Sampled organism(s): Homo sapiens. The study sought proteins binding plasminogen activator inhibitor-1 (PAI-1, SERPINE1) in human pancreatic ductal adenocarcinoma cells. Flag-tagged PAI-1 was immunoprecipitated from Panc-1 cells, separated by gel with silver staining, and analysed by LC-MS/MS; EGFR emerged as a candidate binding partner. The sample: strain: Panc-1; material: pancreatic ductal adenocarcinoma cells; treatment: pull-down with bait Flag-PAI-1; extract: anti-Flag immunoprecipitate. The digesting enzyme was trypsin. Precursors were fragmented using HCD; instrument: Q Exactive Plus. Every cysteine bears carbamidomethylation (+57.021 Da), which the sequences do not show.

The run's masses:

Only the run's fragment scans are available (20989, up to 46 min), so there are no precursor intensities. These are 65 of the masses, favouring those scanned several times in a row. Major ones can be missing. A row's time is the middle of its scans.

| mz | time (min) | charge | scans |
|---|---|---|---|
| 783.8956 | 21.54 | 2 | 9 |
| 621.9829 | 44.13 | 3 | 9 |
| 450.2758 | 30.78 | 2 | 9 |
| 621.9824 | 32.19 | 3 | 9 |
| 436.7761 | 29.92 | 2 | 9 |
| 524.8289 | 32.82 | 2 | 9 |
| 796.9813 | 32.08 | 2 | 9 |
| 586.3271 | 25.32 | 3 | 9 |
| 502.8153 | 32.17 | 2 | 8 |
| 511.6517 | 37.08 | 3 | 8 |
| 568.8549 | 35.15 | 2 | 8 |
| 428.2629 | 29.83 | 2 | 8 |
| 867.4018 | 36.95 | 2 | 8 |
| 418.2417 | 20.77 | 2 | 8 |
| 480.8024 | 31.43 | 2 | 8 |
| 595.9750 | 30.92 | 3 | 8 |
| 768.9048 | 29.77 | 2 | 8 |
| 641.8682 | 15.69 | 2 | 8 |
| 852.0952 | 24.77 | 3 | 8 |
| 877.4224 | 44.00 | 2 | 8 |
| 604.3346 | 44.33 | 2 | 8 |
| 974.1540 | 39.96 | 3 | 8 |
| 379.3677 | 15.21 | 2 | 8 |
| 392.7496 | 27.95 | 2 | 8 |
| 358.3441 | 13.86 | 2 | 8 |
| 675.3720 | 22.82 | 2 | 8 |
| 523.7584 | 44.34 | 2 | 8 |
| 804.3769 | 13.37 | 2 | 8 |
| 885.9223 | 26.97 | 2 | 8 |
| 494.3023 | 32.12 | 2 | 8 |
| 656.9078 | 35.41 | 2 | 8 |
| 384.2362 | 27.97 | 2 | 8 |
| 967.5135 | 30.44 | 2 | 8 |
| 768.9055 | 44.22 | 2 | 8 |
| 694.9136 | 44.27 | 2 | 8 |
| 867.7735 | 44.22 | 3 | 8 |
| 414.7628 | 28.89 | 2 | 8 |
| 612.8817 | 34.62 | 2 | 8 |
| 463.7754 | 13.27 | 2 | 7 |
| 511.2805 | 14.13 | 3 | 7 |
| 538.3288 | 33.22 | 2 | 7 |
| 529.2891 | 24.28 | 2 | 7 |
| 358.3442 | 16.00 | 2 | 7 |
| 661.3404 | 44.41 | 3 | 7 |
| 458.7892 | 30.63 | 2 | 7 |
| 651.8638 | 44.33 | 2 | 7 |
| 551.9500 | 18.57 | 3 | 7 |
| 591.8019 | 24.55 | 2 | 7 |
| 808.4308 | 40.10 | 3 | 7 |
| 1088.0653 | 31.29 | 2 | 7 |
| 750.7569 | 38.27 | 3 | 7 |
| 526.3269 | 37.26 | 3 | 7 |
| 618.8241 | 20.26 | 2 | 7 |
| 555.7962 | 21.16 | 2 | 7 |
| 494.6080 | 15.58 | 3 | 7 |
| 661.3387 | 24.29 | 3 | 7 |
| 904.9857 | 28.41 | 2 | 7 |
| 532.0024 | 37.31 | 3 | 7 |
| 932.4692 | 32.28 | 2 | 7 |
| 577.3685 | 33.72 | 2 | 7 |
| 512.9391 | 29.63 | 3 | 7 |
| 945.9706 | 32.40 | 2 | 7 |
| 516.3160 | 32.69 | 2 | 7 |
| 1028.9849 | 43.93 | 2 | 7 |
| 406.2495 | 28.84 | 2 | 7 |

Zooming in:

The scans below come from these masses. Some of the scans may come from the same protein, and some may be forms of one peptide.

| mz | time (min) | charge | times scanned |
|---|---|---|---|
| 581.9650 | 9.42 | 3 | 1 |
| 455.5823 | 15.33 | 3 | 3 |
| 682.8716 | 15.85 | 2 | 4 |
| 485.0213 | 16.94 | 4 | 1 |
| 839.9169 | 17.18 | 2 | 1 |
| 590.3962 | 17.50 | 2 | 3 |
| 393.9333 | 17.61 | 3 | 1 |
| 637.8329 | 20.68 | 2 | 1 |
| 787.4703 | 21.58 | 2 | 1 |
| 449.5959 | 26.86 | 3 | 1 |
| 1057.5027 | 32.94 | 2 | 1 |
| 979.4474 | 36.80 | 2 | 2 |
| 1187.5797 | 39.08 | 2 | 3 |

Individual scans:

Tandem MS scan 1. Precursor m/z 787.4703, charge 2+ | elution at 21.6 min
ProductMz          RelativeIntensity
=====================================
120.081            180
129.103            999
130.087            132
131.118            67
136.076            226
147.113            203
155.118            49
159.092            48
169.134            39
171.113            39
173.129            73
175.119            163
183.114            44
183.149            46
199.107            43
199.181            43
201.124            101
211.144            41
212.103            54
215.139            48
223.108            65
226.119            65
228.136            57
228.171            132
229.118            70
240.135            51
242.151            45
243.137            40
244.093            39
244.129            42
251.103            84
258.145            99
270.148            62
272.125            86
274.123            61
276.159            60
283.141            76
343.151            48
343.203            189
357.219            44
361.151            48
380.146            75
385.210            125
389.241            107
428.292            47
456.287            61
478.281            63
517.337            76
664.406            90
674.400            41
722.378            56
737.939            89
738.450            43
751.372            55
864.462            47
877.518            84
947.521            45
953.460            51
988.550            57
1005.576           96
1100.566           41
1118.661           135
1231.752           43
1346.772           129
Fragment assignments:
147.11	y1 +K
276.16	y2 +E
389.24	y3 +L
517.34	y4 +K
664.41	y5 +F
877.52	y7 +NV
1005.58	y8 +Q
1118.66	y9 +L
1231.75	y10 +I
1346.77	y11 +D
737.94	y12²⁺ +K
228.17	b2 +VK
343.20	b3 +D
456.29	b4 +I
129.10	y1-H2O
130.09	y1-NH3
258.15	y2-H2O
988.55	y8-NH3
211.14	b2-NH3
428.29	a4
120.08	Imm-F
Top hit: VKDILQNVFKLEK (almost certain, 99%)
Source protein: ATP-dependent DNA helicase Q1 (RECQL, P46063)

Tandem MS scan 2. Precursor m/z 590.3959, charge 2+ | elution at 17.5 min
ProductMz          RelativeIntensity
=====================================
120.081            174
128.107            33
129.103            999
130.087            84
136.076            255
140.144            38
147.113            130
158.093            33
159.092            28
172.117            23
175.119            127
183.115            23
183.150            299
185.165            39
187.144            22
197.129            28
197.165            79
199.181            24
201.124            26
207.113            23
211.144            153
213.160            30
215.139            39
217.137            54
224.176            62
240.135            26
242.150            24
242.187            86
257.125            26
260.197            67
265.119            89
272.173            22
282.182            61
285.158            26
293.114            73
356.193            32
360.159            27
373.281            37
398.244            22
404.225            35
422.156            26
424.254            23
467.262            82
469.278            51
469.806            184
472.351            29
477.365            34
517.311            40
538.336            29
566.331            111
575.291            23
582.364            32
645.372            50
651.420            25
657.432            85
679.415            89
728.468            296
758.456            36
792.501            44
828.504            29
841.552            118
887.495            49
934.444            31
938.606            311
Fragment assignments:
147.11	y1 +K
260.20	y2 +L
373.28	y3 +L
472.35	y4 +V
657.43	y6 +GQ
728.47	y7 +A
841.55	y8 +L
938.61	y9 +P
469.81	y9²⁺
242.19	b2 +KL
129.10	y1-H2O
130.09	y1-NH3
224.18	b2-H2O
282.18	b6-NH3²⁺
242.15	int LAG
257.13	int AGQ
285.16	int GQV
356.19	int AGQV
467.26	int PLAGQ
566.33	int PLAGQV
Top hit: KLPLAGQVLLK (almost certain, 99%)
Source protein: Insulin-like growth factor 2 mRNA-binding protein 2 (IGF2BP2, Q9Y6M1)
Looks chimeric with: YEELQITAGR (2+, m/z 590.30): y1 175.12, b2 293.11, y4 404.23, b3 422.16, y5 517.31, y6 645.37, y7 758.46, y8 887.50

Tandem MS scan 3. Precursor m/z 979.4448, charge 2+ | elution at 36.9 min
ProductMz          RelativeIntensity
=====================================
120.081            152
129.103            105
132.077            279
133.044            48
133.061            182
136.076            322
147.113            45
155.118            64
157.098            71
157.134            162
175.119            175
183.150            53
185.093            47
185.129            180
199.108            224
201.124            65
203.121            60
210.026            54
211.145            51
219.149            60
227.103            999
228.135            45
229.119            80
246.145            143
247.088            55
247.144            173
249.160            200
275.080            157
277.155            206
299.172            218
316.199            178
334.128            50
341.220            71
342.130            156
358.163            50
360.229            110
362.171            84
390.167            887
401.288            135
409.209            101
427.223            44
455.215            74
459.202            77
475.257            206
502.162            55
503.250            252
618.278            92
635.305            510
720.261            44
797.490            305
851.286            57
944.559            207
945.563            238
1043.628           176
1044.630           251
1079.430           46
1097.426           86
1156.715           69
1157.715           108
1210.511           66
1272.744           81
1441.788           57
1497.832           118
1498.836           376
Fragment assignments:
133.06	y1 +N
246.15	y2 +L
409.21	y3 +Y
635.31	y5 +PE
247.14	b2 +VF
360.23	b3 +I
1097.43	b9
1210.51	b10 +L
228.14	y2-H2O
229.12	y2-NH3
618.28	y5-NH3
219.15	a2
358.16	int DEL
390.17	int PEY
503.25	int IPEY
120.08	Imm-F
133.04	Imm-C(cam)
136.08	Imm-Y
Top hit: VFIMDSCDELIPEYLN (highly likely, 90%)
Source protein: Heat shock protein HSP 90-beta (HSP90AB1, P08238) (or a close relative)

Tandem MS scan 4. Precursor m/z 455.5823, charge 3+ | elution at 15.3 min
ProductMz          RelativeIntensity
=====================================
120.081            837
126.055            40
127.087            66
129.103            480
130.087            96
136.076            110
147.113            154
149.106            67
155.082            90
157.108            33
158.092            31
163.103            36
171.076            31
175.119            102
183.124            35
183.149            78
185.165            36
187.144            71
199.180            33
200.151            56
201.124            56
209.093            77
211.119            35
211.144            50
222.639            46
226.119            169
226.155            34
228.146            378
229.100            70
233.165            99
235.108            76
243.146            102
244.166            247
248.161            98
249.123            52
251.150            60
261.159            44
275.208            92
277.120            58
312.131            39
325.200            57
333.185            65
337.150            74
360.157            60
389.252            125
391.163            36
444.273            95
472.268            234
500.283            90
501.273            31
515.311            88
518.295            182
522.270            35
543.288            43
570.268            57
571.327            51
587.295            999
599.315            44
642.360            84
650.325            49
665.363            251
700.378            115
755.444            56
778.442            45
Fragment assignments:
147.11	y1 +K
275.21	y2 +K
389.25	y3 +N
518.30	y4 +E
665.36	y5 +F
333.19	y5²⁺
778.44	y6 +L
228.15	b2 +RA
325.20	b3 +P
163.10	b3²⁺
472.27	b4 +F
587.30	b5 +D
700.38	b6 +L
129.10	y1-H2O
130.09	y1-NH3
500.28	y4-H2O
211.12	b2-NH3
570.27	b5-NH3
200.15	a2
444.27	a4
233.17	int LF-CO
243.15	int NK
249.12	int FE-CO
261.16	int LF
277.12	int FE
360.16	int PFD
391.16	int FEN
120.08	Imm-F
Top hit: RAPFDLFENKK (almost certain, 99%)
Source protein: Heat shock protein HSP 90-beta (HSP90AB1, P08238) (or a close relative)

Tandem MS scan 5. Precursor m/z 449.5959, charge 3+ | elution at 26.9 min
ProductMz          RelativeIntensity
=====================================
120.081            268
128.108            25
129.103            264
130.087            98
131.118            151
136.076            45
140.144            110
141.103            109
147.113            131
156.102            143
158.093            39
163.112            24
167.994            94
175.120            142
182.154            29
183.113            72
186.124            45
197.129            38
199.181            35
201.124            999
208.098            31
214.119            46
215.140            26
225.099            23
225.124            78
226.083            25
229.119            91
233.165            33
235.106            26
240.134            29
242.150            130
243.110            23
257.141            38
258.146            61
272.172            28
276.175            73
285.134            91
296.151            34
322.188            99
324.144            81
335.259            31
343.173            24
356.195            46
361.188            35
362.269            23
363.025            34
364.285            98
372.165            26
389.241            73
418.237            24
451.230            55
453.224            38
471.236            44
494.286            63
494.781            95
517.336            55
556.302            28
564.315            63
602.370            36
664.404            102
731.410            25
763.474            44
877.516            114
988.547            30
Compared with scan 1, this peptide measures about 227.16 Da lighter. Shared peaks include that scan's y1, y3, y4, y5 and y7.
Fragment assignments:
147.11	y1 +K
389.24	y3 +LE
517.34	y4 +K
664.40	y5 +F
763.47	y6 +V
877.52	y7 +N
229.12	b2 +DI
129.10	y1-H2O
130.09	y1-NH3
258.15	y2-H2O
988.55	y8-NH3
494.29	y8-H2O²⁺
494.78	y8-NH3²⁺
201.12	a2
186.12	int NV-CO
214.12	int NV
242.15	int LQ
243.11	int QN
356.20	int LQN
361.19	int NVF
120.08	Imm-F
Top hit: DILQNVFKLEK (almost certain, 99%)
Source protein: ATP-dependent DNA helicase Q1 (RECQL, P46063)

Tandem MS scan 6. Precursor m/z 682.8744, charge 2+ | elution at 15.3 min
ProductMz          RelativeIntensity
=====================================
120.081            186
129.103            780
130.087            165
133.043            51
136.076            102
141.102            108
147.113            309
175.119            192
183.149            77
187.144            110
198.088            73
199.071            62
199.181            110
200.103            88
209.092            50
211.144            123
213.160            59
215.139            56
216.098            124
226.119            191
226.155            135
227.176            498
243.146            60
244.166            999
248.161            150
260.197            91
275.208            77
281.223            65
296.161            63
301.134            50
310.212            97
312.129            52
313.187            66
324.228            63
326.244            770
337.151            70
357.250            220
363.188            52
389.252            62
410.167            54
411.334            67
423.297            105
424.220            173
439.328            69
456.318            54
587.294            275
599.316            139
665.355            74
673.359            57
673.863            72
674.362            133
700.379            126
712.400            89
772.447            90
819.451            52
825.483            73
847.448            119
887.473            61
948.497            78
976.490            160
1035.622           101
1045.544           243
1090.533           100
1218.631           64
The same neutral mass as scan 4, in a different charge state and at about the same time. Shared peaks include that scan's b5, b6, y1, y2 and y3.
Fragment assignments:
147.11	y1 +K
275.21	y2 +K
389.25	y3 +N
587.29	b5
700.38	b6 +L
847.45	b7 +F
976.49	b8 +E
1090.53	b9 +N
1218.63	b10 +K
129.10	y1-H2O
130.09	y1-NH3
819.45	a7
948.50	a8
673.86	parent-H2O²⁺
674.36	parent-NH3²⁺
120.08	Imm-F
Top hit: RAPFDLFENKK (almost certain, 99%)
Source protein: Heat shock protein HSP 90-beta (HSP90AB1, P08238) (or a close relative)

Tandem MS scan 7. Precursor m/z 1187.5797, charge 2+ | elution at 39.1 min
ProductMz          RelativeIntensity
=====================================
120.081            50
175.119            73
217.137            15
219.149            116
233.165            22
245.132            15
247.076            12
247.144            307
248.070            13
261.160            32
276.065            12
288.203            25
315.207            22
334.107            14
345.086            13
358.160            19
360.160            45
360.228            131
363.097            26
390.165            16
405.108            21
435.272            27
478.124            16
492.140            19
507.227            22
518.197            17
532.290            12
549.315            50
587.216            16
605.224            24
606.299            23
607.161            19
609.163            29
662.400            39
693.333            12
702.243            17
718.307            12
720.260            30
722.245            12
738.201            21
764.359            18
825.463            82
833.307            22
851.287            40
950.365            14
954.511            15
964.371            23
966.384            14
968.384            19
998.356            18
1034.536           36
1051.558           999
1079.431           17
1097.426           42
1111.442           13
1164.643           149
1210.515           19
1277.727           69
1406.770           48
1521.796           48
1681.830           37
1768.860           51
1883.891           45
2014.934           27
Against scan 3, the neutral mass is about 416.27 Da heavier. Recurring here: scan 3's b2, b3, b9 and b10. Moved by the same mass: scan 3's y2 to 662.40 (y5 here), y3 to 825.46 (y6 here), y5 to 1051.56 (y8 here).
Fragment assignments:
175.12	y1 +R
288.20	y2 +I
435.27	y3 +F
549.32	y4 +N
662.40	y5 +L
825.46	y6 +Y
954.51	y7 +E
1051.56	y8 +P
1164.64	y9 +I
1277.73	y10 +L
1406.77	y11 +E
1521.80	y12 +D
1681.83	y13 +C
1768.86	y14 +S
1883.89	y15 +D
2014.93	y16 +M
247.14	b2 +VF
360.23	b3 +I
606.30	b5 +MD
693.33	b6 +S
968.38	b8 +CD
1097.43	b9 +E
1210.52	b10 +L
532.29	y4-NH3
1034.54	y8-NH3
219.15	a2
217.14	int IM-CO
233.17	int FI-CO
245.13	int IM
247.08	int MD
248.07	int SC
261.16	int FI
276.07	int CD
334.11	int MDS
345.09	int DSC-H2O
358.16	int DEL
360.16	int IMD
363.10	int DSC
390.17	int PEY
405.11	int CDE
478.12	int DSCD
492.14	int SCDE
507.23	int FIMD
764.36	int PEYLNF
120.08	Imm-F
Top hit: VFIMDSCDELIPEYLNFIR (almost certain, 99%)
Source protein: Heat shock protein HSP 90-beta (HSP90AB1, P08238)

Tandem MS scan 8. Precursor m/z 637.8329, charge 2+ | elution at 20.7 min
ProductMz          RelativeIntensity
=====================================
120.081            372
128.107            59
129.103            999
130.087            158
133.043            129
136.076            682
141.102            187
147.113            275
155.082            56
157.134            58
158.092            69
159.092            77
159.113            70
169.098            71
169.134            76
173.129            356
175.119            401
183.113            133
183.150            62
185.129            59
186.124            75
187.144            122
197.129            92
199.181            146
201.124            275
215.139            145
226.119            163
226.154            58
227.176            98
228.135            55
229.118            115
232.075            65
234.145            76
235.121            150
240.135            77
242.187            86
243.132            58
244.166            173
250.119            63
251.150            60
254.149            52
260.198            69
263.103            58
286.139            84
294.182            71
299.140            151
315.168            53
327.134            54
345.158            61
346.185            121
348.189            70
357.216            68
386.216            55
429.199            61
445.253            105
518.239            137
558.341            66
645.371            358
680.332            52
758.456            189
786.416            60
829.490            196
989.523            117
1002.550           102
Fragment assignments:
175.12	y1 +R
346.19	y3 +GN
445.25	y4 +V
558.34	y5 +L
645.37	y6 +S
758.46	y7 +I
829.49	y8 +A
989.52	y9 +C
286.14	b3 +GDL
158.09	y1-NH3
133.04	Imm-C(cam)
Top hit: GDLCAISLVGNR (almost certain, 99%)
Source protein: Eukaryotic translation initiation factor 2D (EIF2D, P41214)

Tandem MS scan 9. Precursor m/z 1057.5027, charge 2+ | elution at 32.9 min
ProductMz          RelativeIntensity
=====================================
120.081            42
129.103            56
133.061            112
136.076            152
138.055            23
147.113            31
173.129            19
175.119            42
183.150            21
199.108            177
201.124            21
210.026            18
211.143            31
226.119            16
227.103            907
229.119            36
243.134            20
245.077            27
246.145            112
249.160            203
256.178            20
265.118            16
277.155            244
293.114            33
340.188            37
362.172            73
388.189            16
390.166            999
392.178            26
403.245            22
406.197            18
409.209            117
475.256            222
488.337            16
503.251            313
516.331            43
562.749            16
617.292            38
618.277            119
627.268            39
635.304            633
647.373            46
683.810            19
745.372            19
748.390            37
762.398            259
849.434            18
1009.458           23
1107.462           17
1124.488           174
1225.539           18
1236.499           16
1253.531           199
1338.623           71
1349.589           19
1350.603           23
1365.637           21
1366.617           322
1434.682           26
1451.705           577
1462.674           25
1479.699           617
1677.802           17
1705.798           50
Relative to scan 3, this peptide measures about 156.12 Da heavier. Shared peaks include scan 3's y1, y2, y3 and y5. Moved by the same mass: scan 3's b9 to 1253.53 (b10 here), b10 to 1366.62 (b11 here).
Fragment assignments:
133.06	y1 +N
246.15	y2 +L
409.21	y3 +Y
635.30	y5 +PE
748.39	y6 +I
256.18	b2 +RV
403.25	b3 +F
516.33	b4 +I
647.37	b5 +M
762.40	b6 +D
849.43	b7 +S
1009.46	b8 +C
1124.49	b9 +D
562.75	b9²⁺
1253.53	b10 +E
627.27	b10²⁺
1366.62	b11 +L
683.81	b11²⁺
1479.70	b12 +I
1705.80	b14 +PE
229.12	y2-NH3
392.18	y3-NH3
617.29	y5-H2O
618.28	y5-NH3
745.37	b6-NH3
1107.46	b9-NH3
1236.50	b10-NH3
1349.59	b11-NH3
1462.67	b12-NH3
488.34	a4
1225.54	a10
1338.62	a11
1451.71	a12
1677.80	a14
183.15	int IP-CO
199.11	int PE-CO
211.14	int IP
227.10	int PE
243.13	int EL
245.08	int DE
249.16	int YL-CO
265.12	int EY-CO
277.16	int YL
293.11	int EY
340.19	int IPE
388.19	int EYL-H2O
390.17	int PEY
406.20	int EYL
503.25	int IPEY
120.08	Imm-F
136.08	Imm-Y
1350.60	b11-NH3+i
Top hit: RVFIMDSCDELIPEYLN (almost certain, 99%)
Source protein: Heat shock protein HSP 90-beta (HSP90AB1, P08238) (or a close relative)

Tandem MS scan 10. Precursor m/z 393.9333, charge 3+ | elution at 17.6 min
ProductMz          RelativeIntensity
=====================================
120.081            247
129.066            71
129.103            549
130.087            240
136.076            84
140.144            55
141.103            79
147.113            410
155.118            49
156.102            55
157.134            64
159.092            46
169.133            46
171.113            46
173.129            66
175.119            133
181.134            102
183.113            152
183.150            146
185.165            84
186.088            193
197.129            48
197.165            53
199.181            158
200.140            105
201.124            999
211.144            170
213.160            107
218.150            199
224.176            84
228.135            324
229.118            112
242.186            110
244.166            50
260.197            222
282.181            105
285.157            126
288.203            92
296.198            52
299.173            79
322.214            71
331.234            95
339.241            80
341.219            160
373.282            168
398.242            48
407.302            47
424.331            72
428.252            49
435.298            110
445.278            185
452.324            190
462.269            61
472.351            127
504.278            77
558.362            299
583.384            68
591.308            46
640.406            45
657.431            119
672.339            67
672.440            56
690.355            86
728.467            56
The same neutral mass as scan 2, in a different charge state and at about the same time. The peaks in common include that scan's b2, y1, y2, y3, y4, y6 and y7.
Fragment assignments:
147.11	y1 +K
260.20	y2 +L
373.28	y3 +L
472.35	y4 +V
657.43	y6 +GQ
728.47	y7 +A
242.19	b2 +KL
339.24	b3 +P
452.32	b4 +L
129.10	y1-H2O
130.09	y1-NH3
583.38	y5-NH3
640.41	y6-NH3
224.18	b2-H2O
322.21	b3-NH3
435.30	b4-NH3
218.15	b4-NH3²⁺
282.18	b6-NH3²⁺
424.33	a4
285.16	int GQV
341.22	int QVL
398.24	int GQVL
Top hit: KLPLAGQVLLK (almost certain, 99%)
Source protein: Insulin-like growth factor 2 mRNA-binding protein 2 (IGF2BP2, Q9Y6M1)

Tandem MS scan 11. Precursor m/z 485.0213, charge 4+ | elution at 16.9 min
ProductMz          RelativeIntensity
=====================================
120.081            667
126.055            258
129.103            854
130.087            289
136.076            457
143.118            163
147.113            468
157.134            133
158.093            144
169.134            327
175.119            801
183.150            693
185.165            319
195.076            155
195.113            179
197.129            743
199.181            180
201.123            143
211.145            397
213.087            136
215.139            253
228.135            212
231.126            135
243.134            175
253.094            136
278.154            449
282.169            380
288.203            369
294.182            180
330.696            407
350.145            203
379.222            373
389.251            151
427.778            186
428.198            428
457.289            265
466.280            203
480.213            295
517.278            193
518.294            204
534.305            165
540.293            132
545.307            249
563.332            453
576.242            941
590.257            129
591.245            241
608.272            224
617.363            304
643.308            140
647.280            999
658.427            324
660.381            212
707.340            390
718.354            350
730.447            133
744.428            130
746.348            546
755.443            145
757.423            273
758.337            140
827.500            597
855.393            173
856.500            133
Fragment assignments:
175.12	y1 +R
288.20	y2 +L
389.25	y3 +T
518.29	y4 +E
617.36	y5 +V
730.45	y6 +I
827.50	y7 +P
540.29	y9²⁺ +DH
534.31	b4
158.09	y1-NH3
517.28	b4-NH3
Top hit: [Delta:H(2)C(2)]-KHLEINPDHPIVETLR (more likely than not, 75%)
Source protein: Heat shock protein HSP 90-beta (HSP90AB1, P08238), if the peptide is right

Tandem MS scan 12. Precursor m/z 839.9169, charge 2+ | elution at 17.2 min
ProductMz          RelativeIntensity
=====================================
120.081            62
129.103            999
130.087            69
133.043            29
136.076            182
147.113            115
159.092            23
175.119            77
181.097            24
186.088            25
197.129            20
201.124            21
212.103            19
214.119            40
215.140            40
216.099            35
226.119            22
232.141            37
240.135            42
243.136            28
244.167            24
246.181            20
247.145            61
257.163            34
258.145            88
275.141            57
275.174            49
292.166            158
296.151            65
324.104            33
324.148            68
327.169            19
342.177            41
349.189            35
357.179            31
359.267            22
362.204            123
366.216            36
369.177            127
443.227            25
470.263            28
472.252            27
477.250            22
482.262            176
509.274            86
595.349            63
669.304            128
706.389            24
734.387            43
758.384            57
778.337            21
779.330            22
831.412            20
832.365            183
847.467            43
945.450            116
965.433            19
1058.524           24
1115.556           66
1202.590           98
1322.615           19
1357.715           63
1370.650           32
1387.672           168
Fragment assignments:
147.11	y1 +K
275.17	y2 +Q
362.20	y3 +S
509.27	y4 +F
669.30	y5 +C
832.37	y6 +Y
945.45	y7 +I
1115.56	y9 +GI
1202.59	y10 +S
1387.67	y12 +GQ
758.38	y13²⁺ +K
292.17	b2 +YK
349.19	b3 +G
477.25	b4 +Q
734.39	b7 +SGI
847.47	b8 +I
129.10	y1-H2O
130.09	y1-NH3
257.16	y2-H2O
258.15	y2-NH3
1370.65	y12-NH3
275.14	b2-NH3
706.39	a7
831.41	parent-NH3²⁺
186.09	int GQ
216.10	int QS
324.10	int YC
120.08	Imm-F
133.04	Imm-C(cam)
136.08	Imm-Y
Top hit: YKGQSGIIYCFSQK (almost certain, 99%)
Source protein: ATP-dependent DNA helicase Q1 (RECQL, P46063)

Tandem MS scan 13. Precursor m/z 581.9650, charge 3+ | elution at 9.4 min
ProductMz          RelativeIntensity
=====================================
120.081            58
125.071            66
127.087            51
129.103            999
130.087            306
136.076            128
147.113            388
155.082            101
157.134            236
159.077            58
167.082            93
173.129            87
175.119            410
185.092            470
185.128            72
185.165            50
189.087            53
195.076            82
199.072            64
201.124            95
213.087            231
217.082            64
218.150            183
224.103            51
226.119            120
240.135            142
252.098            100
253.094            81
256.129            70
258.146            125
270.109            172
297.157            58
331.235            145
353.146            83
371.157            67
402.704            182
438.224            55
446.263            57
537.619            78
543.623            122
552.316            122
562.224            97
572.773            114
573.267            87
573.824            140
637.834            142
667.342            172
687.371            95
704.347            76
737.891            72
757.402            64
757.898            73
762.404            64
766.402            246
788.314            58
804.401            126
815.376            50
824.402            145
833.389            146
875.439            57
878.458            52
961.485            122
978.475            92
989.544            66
Fragment assignments:
147.11	y1 +K
218.15	y2 +A
331.24	y3 +L
446.26	y4 +D
704.35	y6 +EE
833.39	y7 +E
961.49	y8 +K
637.83	y11²⁺ +ANK
687.37	y12²⁺ +V
737.89	y13²⁺ +T
766.40	y14²⁺ +G
543.62	y15³⁺ +P
213.09	b2 +DP
270.11	b3 +G
371.16	b4 +T
129.10	y1-H2O
130.09	y1-NH3
201.12	y2-NH3
815.38	y7-H2O
757.40	y14-H2O²⁺
195.08	b2-H2O
252.10	b3-H2O
353.15	b4-H2O
185.09	a2
127.09	int PG-CO
155.08	int PG
157.13	int LA-CO
159.08	int GT
185.13	int LA
240.14	int KE-H2O
256.13	int PGT
258.15	int KE
757.90	y14-H2O²⁺+i
Top hit: DPGTVANKKEEEDLAK (almost certain, 99%)
Source protein: Signal transducing adapter molecule 1 (STAM, Q92783)

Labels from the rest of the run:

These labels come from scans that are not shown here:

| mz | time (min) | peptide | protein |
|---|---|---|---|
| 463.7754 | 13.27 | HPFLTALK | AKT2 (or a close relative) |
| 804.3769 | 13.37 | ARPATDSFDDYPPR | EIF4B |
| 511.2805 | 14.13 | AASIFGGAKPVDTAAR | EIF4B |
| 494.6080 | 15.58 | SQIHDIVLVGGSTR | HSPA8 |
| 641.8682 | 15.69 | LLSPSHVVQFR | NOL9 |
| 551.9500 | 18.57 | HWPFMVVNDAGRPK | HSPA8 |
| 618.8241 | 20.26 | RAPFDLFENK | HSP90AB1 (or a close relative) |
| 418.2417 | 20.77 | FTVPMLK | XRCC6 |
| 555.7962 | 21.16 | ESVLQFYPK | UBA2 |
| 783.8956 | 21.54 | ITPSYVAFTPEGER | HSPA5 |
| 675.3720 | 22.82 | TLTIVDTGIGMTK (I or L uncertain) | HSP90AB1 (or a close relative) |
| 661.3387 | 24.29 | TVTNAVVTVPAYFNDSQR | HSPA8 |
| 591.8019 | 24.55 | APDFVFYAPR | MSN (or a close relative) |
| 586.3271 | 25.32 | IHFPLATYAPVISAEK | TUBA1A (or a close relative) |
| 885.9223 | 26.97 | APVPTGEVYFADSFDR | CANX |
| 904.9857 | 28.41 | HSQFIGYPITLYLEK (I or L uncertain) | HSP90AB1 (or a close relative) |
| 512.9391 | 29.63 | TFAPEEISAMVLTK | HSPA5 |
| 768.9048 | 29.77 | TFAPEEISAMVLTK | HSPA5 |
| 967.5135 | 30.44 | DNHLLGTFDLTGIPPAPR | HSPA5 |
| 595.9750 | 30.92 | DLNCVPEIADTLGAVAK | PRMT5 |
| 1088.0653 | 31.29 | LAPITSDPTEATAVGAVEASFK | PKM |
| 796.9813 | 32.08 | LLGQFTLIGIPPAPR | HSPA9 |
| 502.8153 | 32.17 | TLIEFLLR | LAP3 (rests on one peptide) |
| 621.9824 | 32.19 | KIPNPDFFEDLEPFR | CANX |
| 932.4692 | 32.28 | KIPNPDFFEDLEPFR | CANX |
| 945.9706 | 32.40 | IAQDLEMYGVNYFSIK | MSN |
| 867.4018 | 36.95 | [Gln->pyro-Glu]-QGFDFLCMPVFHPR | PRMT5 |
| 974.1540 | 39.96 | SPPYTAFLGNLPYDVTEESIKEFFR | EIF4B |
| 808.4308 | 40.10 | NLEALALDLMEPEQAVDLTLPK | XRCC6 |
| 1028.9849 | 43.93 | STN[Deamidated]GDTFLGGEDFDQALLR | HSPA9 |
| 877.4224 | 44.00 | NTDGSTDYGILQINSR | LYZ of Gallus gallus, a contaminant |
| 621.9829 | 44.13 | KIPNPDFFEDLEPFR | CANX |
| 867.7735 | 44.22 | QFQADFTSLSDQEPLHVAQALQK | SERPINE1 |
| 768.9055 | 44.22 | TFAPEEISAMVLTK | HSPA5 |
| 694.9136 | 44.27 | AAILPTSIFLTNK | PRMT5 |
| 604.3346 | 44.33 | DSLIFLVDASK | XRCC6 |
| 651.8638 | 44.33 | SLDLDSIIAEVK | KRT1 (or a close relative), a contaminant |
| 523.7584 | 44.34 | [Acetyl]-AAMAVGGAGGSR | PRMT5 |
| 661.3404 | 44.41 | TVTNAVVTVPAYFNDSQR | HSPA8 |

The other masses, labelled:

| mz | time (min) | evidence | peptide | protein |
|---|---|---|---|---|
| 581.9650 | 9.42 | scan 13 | DPGTVANKKEEEDLAK | STAM |
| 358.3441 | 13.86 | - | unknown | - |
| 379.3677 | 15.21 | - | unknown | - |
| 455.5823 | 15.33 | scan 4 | RAPFDLFENKK | HSP90AB1 (or a close relative) |
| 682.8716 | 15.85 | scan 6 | RAPFDLFENKK | HSP90AB1 (or a close relative) |
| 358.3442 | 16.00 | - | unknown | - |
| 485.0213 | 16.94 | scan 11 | [Delta:H(2)C(2)]-KHLEINPDHPIVETLR (uncertain) | HSP90AB1, if the peptide is right |
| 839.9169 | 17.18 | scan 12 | YKGQSGIIYCFSQK | RECQL |
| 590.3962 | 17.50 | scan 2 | KLPLAGQVLLK | IGF2BP2 |
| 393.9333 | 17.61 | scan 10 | KLPLAGQVLLK | IGF2BP2 |
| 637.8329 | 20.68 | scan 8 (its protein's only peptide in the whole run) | GDLCAISLVGNR | EIF2D (rests on one peptide) |
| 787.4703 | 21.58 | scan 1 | VKDILQNVFKLEK | RECQL |
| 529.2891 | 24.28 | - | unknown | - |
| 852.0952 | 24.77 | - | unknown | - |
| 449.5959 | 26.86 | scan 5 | DILQNVFKLEK | RECQL |
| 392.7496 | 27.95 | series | probably a PEG-type polymer or detergent, in a series with steps of C2H4O | - |
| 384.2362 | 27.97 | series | probably a PEG-type polymer or detergent, in a series with steps of C2H4O | - |
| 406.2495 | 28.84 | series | probably a PEG-type polymer or detergent, in a series with steps of C2H4O | - |
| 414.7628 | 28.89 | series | probably a PEG-type polymer or detergent, in a series with steps of C2H4O | - |
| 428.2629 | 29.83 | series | probably a PEG-type polymer or detergent, in a series with steps of C2H4O | - |
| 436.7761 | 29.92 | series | probably a PEG-type polymer or detergent, in a series with steps of C2H4O | - |
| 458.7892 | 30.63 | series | probably a PEG-type polymer or detergent, in a series with steps of C2H4O | - |
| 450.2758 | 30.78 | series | probably a PEG-type polymer or detergent, in a series with steps of C2H4O | - |
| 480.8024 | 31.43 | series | probably a PEG-type polymer or detergent, in a series with steps of C2H4O | - |
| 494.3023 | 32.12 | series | probably a PEG-type polymer or detergent, in a series with steps of C2H4O | - |
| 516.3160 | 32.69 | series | probably a PEG-type polymer or detergent, in a series with steps of C2H4O | - |
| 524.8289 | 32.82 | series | probably a PEG-type polymer or detergent, in a series with steps of C2H4O | - |
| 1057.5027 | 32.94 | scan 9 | RVFIMDSCDELIPEYLN | HSP90AB1 (or a close relative) |
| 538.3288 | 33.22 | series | probably a PEG-type polymer or detergent, in a series with steps of C2H4O | - |
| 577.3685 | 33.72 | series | probably a PEG-type polymer or detergent, in a series with steps of C2H4O | - |
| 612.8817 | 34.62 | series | probably a PEG-type polymer or detergent, in a series with steps of C2H4O | - |
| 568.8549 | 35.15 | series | probably a PEG-type polymer or detergent, in a series with steps of C2H4O | - |
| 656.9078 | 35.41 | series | probably a PEG-type polymer or detergent, in a series with steps of C2H4O | - |
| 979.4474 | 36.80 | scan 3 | VFIMDSCDELIPEYLN | HSP90AB1 (or a close relative) |
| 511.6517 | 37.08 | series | probably a PEG-type polymer or detergent, in a series with steps of C2H4O | - |
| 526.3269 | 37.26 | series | probably a PEG-type polymer or detergent, in a series with steps of C2H4O | - |
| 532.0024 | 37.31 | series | probably a PEG-type polymer or detergent, in a series with steps of C2H4O | - |
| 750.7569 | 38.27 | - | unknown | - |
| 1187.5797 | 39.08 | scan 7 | VFIMDSCDELIPEYLNFIR | HSP90AB1 |

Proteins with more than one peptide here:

- Scans 1, 5 and 12: 3 peptides of ATP-dependent DNA helicase Q1 (RECQL, P46063). These scans cover residues 79-91 and 312-325 of its 649 residues.
- Scans 3, 4, 6, 7 and 9: 4 peptides of Heat shock protein HSP 90-beta (HSP90AB1, P08238). These scans cover residues 338-348 and 359-378 of its 724 residues. 3 of the peptides could also come from a close relative. Scan 11 may belong here too.